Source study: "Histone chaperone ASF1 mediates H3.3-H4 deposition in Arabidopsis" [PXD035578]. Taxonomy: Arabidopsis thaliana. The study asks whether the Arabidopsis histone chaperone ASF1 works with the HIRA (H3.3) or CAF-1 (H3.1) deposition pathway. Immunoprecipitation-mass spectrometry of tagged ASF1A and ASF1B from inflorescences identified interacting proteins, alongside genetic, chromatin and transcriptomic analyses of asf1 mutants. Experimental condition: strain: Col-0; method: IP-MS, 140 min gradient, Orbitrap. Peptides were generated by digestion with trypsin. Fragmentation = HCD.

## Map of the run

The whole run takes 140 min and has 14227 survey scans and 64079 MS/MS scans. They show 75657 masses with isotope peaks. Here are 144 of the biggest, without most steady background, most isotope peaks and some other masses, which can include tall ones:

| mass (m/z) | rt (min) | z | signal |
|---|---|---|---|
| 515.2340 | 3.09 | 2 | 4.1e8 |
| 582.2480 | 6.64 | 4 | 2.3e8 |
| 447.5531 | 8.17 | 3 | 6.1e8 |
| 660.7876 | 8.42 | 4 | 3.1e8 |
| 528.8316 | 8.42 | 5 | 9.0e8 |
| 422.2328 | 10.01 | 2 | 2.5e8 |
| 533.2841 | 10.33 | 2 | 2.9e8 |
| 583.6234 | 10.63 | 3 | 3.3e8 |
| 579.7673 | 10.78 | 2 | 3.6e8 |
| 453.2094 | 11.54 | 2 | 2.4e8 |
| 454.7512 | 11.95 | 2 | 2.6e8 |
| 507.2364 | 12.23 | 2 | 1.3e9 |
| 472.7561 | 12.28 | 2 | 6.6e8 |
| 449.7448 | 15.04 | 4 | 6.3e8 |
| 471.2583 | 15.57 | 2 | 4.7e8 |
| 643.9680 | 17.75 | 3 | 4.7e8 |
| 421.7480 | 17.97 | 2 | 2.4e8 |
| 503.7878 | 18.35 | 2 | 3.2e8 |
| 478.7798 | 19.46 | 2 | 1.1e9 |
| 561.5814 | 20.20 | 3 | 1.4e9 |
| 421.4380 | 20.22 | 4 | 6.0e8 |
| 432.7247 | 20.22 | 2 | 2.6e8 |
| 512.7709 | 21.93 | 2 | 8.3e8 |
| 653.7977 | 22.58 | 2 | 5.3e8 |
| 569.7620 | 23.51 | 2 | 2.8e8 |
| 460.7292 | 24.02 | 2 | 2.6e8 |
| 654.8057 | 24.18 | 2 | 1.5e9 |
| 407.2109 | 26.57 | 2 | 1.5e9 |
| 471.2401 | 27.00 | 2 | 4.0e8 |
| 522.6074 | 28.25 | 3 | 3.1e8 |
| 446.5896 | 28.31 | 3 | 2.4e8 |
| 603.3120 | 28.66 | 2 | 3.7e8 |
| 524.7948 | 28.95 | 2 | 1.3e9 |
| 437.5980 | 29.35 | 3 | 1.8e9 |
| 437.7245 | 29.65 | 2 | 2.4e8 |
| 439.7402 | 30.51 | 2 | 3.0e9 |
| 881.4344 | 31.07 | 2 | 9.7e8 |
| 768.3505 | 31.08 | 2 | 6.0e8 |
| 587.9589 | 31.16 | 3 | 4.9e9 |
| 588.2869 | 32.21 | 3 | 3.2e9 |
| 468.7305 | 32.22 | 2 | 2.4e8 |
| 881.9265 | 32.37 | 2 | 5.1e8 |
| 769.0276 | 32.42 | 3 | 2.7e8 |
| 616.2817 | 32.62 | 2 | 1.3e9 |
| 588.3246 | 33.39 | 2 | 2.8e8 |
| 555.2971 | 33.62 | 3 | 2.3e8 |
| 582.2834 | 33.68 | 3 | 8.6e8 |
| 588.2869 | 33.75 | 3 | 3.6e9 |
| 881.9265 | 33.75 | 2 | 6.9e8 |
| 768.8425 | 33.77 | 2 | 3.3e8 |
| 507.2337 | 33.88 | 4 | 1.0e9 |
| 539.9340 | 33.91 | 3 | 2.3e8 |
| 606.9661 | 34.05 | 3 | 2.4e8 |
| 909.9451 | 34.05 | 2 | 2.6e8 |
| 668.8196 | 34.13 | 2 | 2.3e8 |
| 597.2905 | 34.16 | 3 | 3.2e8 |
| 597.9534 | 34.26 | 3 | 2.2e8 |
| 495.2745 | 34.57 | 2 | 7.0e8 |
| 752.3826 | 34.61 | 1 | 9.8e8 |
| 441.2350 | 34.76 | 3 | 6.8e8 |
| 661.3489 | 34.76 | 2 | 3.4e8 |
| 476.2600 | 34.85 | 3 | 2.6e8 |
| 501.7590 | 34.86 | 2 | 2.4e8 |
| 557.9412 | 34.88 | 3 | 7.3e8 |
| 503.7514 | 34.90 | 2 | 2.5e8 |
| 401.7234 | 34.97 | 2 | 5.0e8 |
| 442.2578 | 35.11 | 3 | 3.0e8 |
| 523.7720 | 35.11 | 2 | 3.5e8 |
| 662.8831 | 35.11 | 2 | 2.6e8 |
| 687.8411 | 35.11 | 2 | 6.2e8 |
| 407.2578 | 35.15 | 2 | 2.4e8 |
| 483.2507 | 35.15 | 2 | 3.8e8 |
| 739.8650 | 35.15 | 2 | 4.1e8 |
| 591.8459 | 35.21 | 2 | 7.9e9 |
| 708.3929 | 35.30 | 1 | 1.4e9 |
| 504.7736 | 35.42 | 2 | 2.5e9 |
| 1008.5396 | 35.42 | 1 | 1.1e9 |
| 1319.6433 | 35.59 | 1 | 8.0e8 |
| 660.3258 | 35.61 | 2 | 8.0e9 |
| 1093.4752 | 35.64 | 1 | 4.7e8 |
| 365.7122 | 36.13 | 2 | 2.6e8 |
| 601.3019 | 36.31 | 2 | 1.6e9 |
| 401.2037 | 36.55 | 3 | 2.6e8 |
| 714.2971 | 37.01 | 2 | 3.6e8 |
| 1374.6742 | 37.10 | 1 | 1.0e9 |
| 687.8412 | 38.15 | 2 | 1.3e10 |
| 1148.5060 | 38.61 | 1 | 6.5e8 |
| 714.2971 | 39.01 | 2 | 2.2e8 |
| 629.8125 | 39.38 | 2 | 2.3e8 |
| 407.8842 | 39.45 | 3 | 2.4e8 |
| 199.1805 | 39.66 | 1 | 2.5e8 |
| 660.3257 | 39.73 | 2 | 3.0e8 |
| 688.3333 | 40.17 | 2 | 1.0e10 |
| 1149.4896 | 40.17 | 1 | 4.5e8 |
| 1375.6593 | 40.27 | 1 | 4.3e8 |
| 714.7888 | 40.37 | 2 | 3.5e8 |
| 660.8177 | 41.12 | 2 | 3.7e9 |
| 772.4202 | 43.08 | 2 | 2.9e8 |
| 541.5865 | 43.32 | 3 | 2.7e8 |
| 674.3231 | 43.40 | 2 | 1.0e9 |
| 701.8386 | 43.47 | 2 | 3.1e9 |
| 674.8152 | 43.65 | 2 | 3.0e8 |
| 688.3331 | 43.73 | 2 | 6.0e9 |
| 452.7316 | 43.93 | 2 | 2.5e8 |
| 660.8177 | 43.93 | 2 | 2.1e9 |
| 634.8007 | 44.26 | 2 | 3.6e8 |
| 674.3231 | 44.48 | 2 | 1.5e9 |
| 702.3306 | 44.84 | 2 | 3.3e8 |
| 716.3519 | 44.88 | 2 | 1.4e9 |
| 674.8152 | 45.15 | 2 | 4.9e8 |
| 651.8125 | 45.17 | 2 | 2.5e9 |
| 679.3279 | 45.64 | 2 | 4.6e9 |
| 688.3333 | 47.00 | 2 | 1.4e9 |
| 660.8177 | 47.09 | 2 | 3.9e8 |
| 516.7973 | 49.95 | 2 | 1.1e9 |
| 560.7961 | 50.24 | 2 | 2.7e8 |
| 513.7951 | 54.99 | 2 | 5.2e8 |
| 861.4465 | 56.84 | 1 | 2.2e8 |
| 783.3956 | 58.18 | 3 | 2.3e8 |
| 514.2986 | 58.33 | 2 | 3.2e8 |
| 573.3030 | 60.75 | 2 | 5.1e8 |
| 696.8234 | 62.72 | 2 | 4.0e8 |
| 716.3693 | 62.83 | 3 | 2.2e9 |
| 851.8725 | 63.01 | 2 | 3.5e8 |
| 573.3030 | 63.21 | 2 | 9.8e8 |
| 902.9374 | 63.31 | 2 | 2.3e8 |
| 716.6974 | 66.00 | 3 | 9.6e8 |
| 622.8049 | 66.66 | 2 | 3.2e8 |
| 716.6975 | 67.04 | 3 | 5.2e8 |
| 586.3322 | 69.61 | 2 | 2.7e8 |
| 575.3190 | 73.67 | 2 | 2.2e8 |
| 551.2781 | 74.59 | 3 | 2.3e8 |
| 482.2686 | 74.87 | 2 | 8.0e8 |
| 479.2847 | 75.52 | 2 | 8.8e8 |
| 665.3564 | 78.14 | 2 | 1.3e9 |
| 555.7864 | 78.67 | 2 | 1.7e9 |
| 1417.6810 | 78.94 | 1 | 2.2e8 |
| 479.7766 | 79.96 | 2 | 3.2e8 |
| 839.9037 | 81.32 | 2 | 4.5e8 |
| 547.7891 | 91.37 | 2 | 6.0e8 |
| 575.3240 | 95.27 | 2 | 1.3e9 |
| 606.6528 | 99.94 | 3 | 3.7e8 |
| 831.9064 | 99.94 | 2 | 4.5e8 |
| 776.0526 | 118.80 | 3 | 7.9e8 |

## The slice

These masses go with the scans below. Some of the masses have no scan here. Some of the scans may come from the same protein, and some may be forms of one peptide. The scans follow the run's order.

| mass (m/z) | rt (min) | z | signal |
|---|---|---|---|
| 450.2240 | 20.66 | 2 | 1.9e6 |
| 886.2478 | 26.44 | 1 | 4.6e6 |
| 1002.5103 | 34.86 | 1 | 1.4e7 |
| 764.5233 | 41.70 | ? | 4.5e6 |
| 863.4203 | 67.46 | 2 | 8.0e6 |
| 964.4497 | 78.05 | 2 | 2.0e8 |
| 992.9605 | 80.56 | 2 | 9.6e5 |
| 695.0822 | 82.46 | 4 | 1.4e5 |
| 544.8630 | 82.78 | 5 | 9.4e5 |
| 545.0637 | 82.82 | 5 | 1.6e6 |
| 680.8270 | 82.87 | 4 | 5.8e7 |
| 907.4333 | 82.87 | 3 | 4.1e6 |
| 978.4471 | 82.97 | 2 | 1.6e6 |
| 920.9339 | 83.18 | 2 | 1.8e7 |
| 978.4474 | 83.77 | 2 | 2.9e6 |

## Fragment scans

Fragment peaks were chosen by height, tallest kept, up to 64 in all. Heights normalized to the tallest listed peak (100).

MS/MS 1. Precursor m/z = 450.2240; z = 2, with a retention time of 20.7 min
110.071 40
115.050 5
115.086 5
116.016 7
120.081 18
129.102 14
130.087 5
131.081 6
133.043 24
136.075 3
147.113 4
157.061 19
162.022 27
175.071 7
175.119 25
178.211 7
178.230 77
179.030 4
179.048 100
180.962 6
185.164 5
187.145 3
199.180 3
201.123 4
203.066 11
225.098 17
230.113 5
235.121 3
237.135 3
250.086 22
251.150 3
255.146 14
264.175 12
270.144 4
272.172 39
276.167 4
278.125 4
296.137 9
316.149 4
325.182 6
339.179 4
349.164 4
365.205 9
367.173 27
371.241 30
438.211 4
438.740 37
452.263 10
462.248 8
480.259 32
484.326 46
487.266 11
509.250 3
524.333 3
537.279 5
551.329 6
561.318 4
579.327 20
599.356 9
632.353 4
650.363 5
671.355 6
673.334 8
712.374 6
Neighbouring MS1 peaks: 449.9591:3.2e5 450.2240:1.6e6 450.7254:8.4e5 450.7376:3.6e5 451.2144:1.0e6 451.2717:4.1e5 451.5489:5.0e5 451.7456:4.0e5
Assigned peaks: {"110.071": "Imm-H", "133.043": "Imm-C(cam)", "179.048": "y1", "225.098": "b2", "230.113": "internal SAA", "250.086": "y2", "278.125": "b3-H2O", "296.137": "b3", "339.179": "a4", "349.164": "b4-H2O", "367.173": "b4", "452.263": "a5", "462.248": "b5-H2O", "480.259": "b5", "551.329": "a6", "561.318": "b6-H2O", "579.327": "b6", "632.353": "b7-H2O", "650.363": "b7"}
Sequence: HSAALVAAC(+57.02) (confidence 99%)
Protein: Methylcrotonoyl-CoA carboxylase subunit alpha, mitochondrial (MCCA, Q42523)

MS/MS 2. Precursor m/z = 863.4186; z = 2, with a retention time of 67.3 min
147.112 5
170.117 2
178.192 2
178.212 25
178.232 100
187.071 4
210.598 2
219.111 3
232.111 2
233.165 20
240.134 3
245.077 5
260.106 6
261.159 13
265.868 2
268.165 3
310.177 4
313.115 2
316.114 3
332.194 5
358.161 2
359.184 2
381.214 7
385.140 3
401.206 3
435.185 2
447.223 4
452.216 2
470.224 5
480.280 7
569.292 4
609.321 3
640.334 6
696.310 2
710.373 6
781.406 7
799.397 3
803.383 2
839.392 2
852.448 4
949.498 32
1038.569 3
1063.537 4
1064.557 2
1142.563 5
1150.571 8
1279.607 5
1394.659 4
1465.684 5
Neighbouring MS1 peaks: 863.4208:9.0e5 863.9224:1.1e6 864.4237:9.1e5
Assigned peaks: {"147.112": "y1", "187.071": "internal AD", "219.111": "internal FA", "233.165": "a2", "240.134": "internal PAA", "245.077": "internal DE", "261.159": "b2", "310.177": "y2", "316.114": "internal ADE", "332.194": "b3", "381.214": "y3", "447.223": "b4", "470.224": "internal PAATE", "480.280": "y4", "569.292": "internal PAATEV", "609.321": "y5", "710.373": "y6", "781.406": "y7", "852.448": "y8", "949.498": "y9", "1063.537": "y10", "1150.571": "y11", "1279.607": "y12", "1394.659": "y13", "1465.684": "y14"}
Sequence: LFADESNPAATEVAYK (confidence 99%)
Protein: Methylcrotonoyl-CoA carboxylase subunit alpha, mitochondrial (MCCA, Q42523)

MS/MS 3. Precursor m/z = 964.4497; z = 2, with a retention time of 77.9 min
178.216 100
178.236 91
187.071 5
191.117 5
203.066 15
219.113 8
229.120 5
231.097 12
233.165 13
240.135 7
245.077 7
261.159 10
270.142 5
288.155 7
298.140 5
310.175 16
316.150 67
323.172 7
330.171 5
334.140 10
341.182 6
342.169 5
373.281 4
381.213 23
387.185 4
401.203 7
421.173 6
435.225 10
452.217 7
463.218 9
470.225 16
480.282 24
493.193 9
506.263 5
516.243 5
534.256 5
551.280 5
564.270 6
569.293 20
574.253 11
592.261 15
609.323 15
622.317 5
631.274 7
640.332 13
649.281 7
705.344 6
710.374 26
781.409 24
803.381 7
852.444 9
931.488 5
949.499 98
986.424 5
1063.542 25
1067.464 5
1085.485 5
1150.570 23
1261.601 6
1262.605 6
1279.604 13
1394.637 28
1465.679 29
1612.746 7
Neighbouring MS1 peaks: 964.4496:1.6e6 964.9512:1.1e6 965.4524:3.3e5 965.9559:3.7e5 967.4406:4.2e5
Compared with scan 2, this peptide measures about 202.06 Da heavier. The peaks in common include that scan's y7, y8, y9, y10, y11, y12, y13 and y14. Shifted by that mass: scan 2's b2 to 463.218 (b4 here), b3 to 534.256 (b5 here), b4 to 649.281 (b6 here).
Assigned peaks: {"187.071": "internal AD", "191.117": "internal FA-CO", "203.066": "b2", "219.113": "internal FA", "229.120": "internal DL", "231.097": "internal TE", "233.165": "internal LF-CO", "240.135": "internal PAA", "245.077": "internal DE", "261.159": "internal LF", "288.155": "a3", "298.140": "b3-H2O", "310.175": "y2", "316.150": "b3", "334.140": "internal FAD", "341.182": "internal PAAT", "381.213": "y3", "401.203": "internal ATEV", "435.225": "a4", "463.218": "b4", "470.225": "internal PAATE", "480.282": "y4", "506.263": "a5", "516.243": "b5-H2O", "534.256": "b5", "569.293": "internal PAATEV", "609.323": "y5", "631.274": "b6-H2O", "649.281": "b6", "710.374": "y6", "781.409": "y7", "852.444": "y8", "931.488": "y9-H2O", "949.499": "y9", "1063.542": "y10", "1150.570": "y11", "1261.601": "y12-H2O", "1262.605": "y12-H2O 13C", "1279.604": "y12", "1394.637": "y13", "1465.679": "y14", "1612.746": "y15"}
Sequence: SDLFADESNPAATEVAYK (confidence 99%)
Protein: Methylcrotonoyl-CoA carboxylase subunit alpha, mitochondrial (MCCA, Q42523)

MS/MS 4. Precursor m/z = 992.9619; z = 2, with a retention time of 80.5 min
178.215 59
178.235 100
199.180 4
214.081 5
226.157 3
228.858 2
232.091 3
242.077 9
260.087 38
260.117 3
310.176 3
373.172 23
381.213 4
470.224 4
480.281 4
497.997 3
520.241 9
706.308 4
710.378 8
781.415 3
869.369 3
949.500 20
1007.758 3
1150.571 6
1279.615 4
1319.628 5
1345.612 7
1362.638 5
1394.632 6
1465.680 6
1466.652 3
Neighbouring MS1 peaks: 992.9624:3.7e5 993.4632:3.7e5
Relative to scan 3, the neutral mass is about 57.02 Da heavier. The peaks in common include that scan's y4, y6, y7, y9, y11, y12, y13 and y14. Moved by the same mass: scan 3's b2 to 260.087, b3 to 373.172, b4 to 520.241, b6 to 706.308.
Assigned peaks: {"232.091": "a2", "242.077": "b2-H2O", "260.087": "b2", "310.176": "y2", "373.172": "b3", "381.213": "y3", "470.224": "internal PAATE", "480.281": "y4", "520.241": "b4", "706.308": "b6", "710.378": "y6", "781.415": "y7", "949.500": "y9", "1150.571": "y11", "1279.615": "y12", "1394.632": "y13", "1465.680": "y14"}
Sequence: (+57.02)-SDLFADESNPAATEVAYK (confidence 70%)
Protein: Methylcrotonoyl-CoA carboxylase subunit alpha, mitochondrial (MCCA, Q42523), if the peptide is right

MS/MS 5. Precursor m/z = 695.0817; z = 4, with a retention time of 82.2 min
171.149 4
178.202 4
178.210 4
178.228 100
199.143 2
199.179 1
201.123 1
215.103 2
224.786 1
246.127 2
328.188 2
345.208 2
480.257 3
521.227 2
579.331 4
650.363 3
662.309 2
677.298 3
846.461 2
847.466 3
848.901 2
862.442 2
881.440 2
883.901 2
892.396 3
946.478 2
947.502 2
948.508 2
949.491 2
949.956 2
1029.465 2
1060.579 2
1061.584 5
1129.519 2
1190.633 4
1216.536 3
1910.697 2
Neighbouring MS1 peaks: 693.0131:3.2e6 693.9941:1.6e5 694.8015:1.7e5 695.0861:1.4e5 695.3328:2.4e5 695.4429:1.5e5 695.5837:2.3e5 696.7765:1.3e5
Assigned peaks: {"480.257": "b5", "579.331": "b6", "650.363": "b7", "677.298": "y11^2", "848.901": "y14^2", "881.440": "b9", "883.901": "y15-NH3^2", "892.396": "y15^2", "1129.519": "y9", "1216.536": "y10"}
Sequence: HSAALVAAC(+57.02)ISTIEHSTWNESNH(+57.02)GK (confidence 30%) or HSAALVAAC(+57.02)ISTIEHSTWNE(+57.02)SNHGK (confidence 5%)
Protein: Methylcrotonoyl-CoA carboxylase subunit alpha, mitochondrial (MCCA, Q42523), if the peptide is right

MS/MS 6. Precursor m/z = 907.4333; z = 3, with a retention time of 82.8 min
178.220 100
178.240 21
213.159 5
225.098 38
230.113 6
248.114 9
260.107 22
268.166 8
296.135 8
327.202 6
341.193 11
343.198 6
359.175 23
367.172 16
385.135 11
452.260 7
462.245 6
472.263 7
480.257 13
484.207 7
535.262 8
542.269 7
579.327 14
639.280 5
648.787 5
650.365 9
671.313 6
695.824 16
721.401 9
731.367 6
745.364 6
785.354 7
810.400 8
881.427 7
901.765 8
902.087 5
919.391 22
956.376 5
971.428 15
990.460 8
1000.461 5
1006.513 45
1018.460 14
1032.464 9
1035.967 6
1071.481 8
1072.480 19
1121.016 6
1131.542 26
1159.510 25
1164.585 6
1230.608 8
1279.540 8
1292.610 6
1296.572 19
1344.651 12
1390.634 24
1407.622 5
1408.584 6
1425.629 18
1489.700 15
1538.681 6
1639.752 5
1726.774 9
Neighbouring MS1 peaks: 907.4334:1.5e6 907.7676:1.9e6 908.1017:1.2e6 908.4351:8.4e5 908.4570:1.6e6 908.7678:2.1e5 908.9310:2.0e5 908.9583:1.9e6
Relative to scan 1, the neutral mass is about 1820.84 Da heavier. Recurring here: that scan's b2, b3, b4, b5, b6 and b7.
Assigned peaks: {"213.159": "internal LV", "225.098": "b2", "230.113": "internal SAA", "296.135": "b3", "341.193": "y3", "343.198": "internal SAAL", "367.172": "b4", "452.260": "a5", "462.245": "b5-H2O", "480.257": "b5", "542.269": "y5", "579.327": "b6", "648.787": "y11^2", "650.365": "b7", "671.313": "y6", "721.401": "b8", "785.354": "y7", "881.427": "b9", "901.765": "p-NH3^3", "971.428": "y8", "1000.461": "y17^2", "1035.967": "y18^2", "1071.481": "y19^2", "1072.480": "y9", "1121.016": "y20^2", "1159.510": "y10", "1164.585": "b12-H2O", "1279.540": "y11-NH3", "1296.572": "y11", "1407.622": "y12-H2O", "1408.584": "y12-NH3", "1425.629": "y12", "1538.681": "y13", "1639.752": "y14", "1726.774": "y15"}
Sequence: HSAALVAAC(+57.02)ISTIEHSTWNESNHGK (confidence 99%)
Protein: Methylcrotonoyl-CoA carboxylase subunit alpha, mitochondrial (MCCA, Q42523)

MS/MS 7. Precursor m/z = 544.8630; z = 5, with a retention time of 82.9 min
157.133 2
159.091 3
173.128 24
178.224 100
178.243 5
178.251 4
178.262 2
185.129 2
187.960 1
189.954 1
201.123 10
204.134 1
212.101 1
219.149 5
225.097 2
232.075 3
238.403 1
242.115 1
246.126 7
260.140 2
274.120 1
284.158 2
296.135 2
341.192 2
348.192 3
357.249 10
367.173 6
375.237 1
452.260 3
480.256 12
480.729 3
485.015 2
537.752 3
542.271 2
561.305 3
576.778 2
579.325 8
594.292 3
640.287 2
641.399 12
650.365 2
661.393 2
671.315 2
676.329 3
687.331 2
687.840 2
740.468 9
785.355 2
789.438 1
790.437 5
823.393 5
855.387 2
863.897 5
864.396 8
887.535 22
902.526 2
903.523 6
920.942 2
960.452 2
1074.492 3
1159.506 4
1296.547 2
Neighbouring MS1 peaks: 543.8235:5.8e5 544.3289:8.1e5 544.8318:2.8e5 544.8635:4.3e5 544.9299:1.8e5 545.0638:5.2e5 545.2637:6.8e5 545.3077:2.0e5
Same neutral mass as scan 6, at another charge and at about the same time. Recurring here: that scan's b6, b7, y3, y5, y6, y7, y10 and y11.
Assigned peaks: {"159.091": "Imm-W", "204.134": "y2", "225.097": "b2", "296.135": "b3", "341.192": "y3", "367.173": "b4", "452.260": "a5", "480.256": "b5", "542.271": "y5", "561.305": "b6-H2O", "579.325": "b6", "640.287": "y11-NH3^2", "650.365": "b7", "671.315": "y6", "785.355": "y7", "855.387": "y15-NH3^2", "863.897": "y15^2", "864.396": "y15^2 13C", "1159.506": "y10", "1296.547": "y11"}
Sequence: HSAALVAAC(+57.02)ISTIEHSTWNESNHGK (confidence 99%)
Protein: Methylcrotonoyl-CoA carboxylase subunit alpha, mitochondrial (MCCA, Q42523)
Likely also present: TVFVGNLPLK, charge 2, m/z 544.33; its peaks: b2 201.123, b3 348.192, y3 357.249, y6 641.399, y7 740.468, y8 887.535

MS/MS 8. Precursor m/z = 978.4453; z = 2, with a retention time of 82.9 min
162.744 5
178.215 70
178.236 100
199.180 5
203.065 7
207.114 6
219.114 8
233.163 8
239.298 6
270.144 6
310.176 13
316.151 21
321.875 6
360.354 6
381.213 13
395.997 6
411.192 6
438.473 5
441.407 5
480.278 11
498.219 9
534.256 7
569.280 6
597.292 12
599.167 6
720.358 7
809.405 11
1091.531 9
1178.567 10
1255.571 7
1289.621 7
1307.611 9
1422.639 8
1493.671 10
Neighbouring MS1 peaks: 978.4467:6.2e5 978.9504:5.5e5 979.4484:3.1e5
Relative to scan 3, the neutral mass is about 27.99 Da heavier. Shared peaks include scan 3's b2, b3, b5, y2, y3 and y4. Shifted by that mass: that scan's y7 to 809.405, y10 to 1091.531, y11 to 1178.567, y12 to 1307.611, y13 to 1422.639.
Assigned peaks: {"203.065": "b2", "310.176": "y2", "316.151": "b3", "381.213": "y3", "480.278": "y4", "498.219": "internal PAAT(+27.99)E", "534.256": "b5", "597.292": "internal PAAT(+27.99)EV", "720.358": "y6-H2O", "809.405": "y7", "1091.531": "y10", "1178.567": "y11", "1307.611": "y12", "1422.639": "y13", "1493.671": "y14"}
Sequence: SDLFADESNPAAT(+27.99)EVAYK (confidence 85%)
Protein: Methylcrotonoyl-CoA carboxylase subunit alpha, mitochondrial (MCCA, Q42523)

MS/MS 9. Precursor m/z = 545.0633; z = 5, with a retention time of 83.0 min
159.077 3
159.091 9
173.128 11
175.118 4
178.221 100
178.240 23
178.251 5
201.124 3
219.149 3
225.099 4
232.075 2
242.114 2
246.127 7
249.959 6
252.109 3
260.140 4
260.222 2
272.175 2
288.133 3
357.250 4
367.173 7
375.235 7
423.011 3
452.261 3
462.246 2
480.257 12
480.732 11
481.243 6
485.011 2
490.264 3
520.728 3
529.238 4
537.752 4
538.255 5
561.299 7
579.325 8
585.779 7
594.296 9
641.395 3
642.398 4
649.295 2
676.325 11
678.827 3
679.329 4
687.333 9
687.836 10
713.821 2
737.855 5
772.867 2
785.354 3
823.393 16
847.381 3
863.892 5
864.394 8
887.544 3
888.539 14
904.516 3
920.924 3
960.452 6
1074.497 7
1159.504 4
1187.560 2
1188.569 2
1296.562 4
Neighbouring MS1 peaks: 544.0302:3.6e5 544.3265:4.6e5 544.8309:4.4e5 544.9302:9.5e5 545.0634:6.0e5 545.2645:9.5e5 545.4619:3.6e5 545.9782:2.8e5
Assigned peaks: {"159.091": "Imm-W", "225.099": "b2", "367.173": "b4", "452.261": "a5", "462.246": "b5-H2O", "480.257": "b5", "579.325": "b6", "785.354": "y7", "863.892": "y15^2", "864.394": "y15^2 13C", "1159.504": "y10", "1296.562": "y11"}
Sequence: HSAALVAAC(+57.02)ISTIEHSTWNESNHGK isolated at M+1 (confidence 90%)
Protein: Methylcrotonoyl-CoA carboxylase subunit alpha, mitochondrial (MCCA, Q42523)

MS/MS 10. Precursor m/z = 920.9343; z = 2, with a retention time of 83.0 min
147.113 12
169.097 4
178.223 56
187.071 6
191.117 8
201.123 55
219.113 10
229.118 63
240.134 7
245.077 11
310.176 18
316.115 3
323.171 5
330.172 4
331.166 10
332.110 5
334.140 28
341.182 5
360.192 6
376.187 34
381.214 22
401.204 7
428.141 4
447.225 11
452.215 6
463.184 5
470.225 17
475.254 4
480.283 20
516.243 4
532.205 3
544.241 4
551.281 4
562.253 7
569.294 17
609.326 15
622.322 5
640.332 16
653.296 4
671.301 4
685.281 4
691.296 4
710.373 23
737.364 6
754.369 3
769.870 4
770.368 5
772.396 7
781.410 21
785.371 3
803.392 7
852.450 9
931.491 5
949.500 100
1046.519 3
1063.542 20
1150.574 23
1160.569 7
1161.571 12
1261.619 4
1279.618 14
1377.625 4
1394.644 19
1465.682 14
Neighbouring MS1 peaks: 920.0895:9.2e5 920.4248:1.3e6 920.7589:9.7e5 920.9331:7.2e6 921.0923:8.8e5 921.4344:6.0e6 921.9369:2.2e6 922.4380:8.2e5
Compared with scan 3, this peptide measures about 87.03 Da lighter. The peaks in common include scan 3's y7, y8, y9, y10, y11, y12, y13 and y14. Shifted by that mass: scan 3's b3 to 229.118 (b2 here), b4 to 376.187 (b3 here), b5 to 447.225 (b4 here), b6 to 562.253 (b5 here).
Assigned peaks: {"147.113": "y1", "169.097": "internal PA", "187.071": "internal AD", "191.117": "internal FA-CO", "201.123": "a2", "219.113": "internal FA", "229.118": "b2", "240.134": "internal PAA", "245.077": "internal DE", "310.176": "y2", "316.115": "internal ADE", "332.110": "internal DES", "334.140": "internal FAD", "341.182": "internal PAAT", "376.187": "b3", "381.214": "y3", "401.204": "internal ATEV", "447.225": "b4", "463.184": "internal FADE", "470.225": "internal PAATE", "475.254": "y9^2", "480.283": "y4", "544.241": "b5-H2O", "562.253": "b5", "569.294": "internal PAATEV", "609.326": "y5", "691.296": "b6", "710.373": "y6", "781.410": "y7", "852.450": "y8", "931.491": "y9-H2O", "949.500": "y9", "1046.519": "y10-NH3", "1063.542": "y10", "1150.574": "y11", "1261.619": "y12-H2O", "1279.618": "y12", "1377.625": "y13-NH3", "1394.644": "y13", "1465.682": "y14"}
Sequence: DLFADESNPAATEVAYK (confidence 99%)
Protein: Methylcrotonoyl-CoA carboxylase subunit alpha, mitochondrial (MCCA, Q42523)

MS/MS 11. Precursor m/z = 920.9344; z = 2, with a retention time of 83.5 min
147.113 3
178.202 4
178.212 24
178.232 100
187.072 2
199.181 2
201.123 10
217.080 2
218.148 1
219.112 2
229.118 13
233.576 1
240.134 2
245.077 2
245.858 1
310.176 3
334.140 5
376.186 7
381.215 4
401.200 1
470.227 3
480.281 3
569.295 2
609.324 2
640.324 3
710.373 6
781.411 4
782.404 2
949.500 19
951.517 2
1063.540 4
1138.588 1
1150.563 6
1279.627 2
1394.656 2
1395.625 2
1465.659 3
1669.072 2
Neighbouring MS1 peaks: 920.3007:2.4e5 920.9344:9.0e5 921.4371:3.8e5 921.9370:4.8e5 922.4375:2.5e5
The same precursor as scan 10 and at about the same time. Shared peaks include that scan's y5, y6, y7, y9, y10, y11, y12 and y13.
Assigned peaks: {"147.113": "y1", "201.123": "a2", "229.118": "b2", "240.134": "internal PAA", "310.176": "y2", "334.140": "internal FAD", "376.186": "b3", "381.215": "y3", "401.200": "internal ATEV", "470.227": "internal PAATE", "480.281": "y4", "569.295": "internal PAATEV", "609.324": "y5", "710.373": "y6", "781.411": "y7", "949.500": "y9", "1063.540": "y10", "1150.563": "y11", "1279.627": "y12", "1394.656": "y13"}
Sequence: DLFADESNPAATEVAYK (confidence 99%)
Protein: Methylcrotonoyl-CoA carboxylase subunit alpha, mitochondrial (MCCA, Q42523)

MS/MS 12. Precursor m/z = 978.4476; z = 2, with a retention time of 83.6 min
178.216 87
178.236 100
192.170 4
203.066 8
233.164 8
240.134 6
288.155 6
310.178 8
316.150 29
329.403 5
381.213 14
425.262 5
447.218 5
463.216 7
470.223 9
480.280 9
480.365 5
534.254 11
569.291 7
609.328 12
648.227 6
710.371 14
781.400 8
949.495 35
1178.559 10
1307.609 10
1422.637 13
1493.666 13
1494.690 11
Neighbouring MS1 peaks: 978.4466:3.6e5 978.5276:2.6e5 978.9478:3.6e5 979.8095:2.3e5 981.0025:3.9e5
The same precursor as scan 8. A modification may sit on another residue here, which would move the fragments between the two sites. Recurring here: scan 8's b5, y2, y3, y4, y11, y12, y13 and y14.
Assigned peaks: {"203.066": "b2", "240.134": "internal PAA", "288.155": "a3", "310.178": "y2", "316.150": "b3", "381.213": "y3", "463.216": "b4", "470.223": "internal PAATE", "480.280": "y4", "534.254": "b5", "569.291": "internal PAATEV", "609.328": "y5", "710.371": "y6", "781.400": "y7", "949.495": "y9", "1178.559": "y11", "1307.609": "y12", "1422.637": "y13", "1493.666": "y14"}
Sequence: SDLFADES(+27.99)NPAATEVAYK (confidence 85%)
Protein: Methylcrotonoyl-CoA carboxylase subunit alpha, mitochondrial (MCCA, Q42523)

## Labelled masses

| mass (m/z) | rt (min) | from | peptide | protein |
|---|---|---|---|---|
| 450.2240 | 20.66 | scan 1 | HSAALVAAC(+57.02) | MCCA |
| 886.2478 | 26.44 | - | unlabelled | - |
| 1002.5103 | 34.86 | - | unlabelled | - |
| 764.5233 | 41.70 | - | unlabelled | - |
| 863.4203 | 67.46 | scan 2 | LFADESNPAATEVAYK | MCCA |
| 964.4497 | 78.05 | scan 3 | SDLFADESNPAATEVAYK | MCCA |
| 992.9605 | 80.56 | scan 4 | (+57.02)-SDLFADESNPAATEVAYK (uncertain) | MCCA, if the peptide is right |
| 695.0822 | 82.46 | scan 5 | HSAALVAAC(+57.02)ISTIEHSTWNESNH(+57.02)GK (only a guess) | MCCA, if the peptide is right |
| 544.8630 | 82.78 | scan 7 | HSAALVAAC(+57.02)ISTIEHSTWNESNHGK | MCCA |
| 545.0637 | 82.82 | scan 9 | HSAALVAAC(+57.02)ISTIEHSTWNESNHGK isolated at M+1 | MCCA |
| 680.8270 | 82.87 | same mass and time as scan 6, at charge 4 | HSAALVAAC(+57.02)ISTIEHSTWNESNHGK | MCCA |
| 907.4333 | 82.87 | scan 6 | HSAALVAAC(+57.02)ISTIEHSTWNESNHGK | MCCA |
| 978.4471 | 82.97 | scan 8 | SDLFADESNPAAT(+27.99)EVAYK | MCCA |
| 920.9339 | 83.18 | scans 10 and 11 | DLFADESNPAATEVAYK | MCCA |
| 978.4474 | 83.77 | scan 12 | SDLFADES(+27.99)NPAATEVAYK | MCCA |

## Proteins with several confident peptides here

- Scans 1, 2, 3, 6, 7, 8, 9, 10, 11 and 12: 5 peptides of Methylcrotonoyl-CoA carboxylase subunit alpha, mitochondrial (MCCA, Q42523). These scans cover residues 484-501 and 505-529 of its 734 residues. Scans 4 and 5 may belong here too.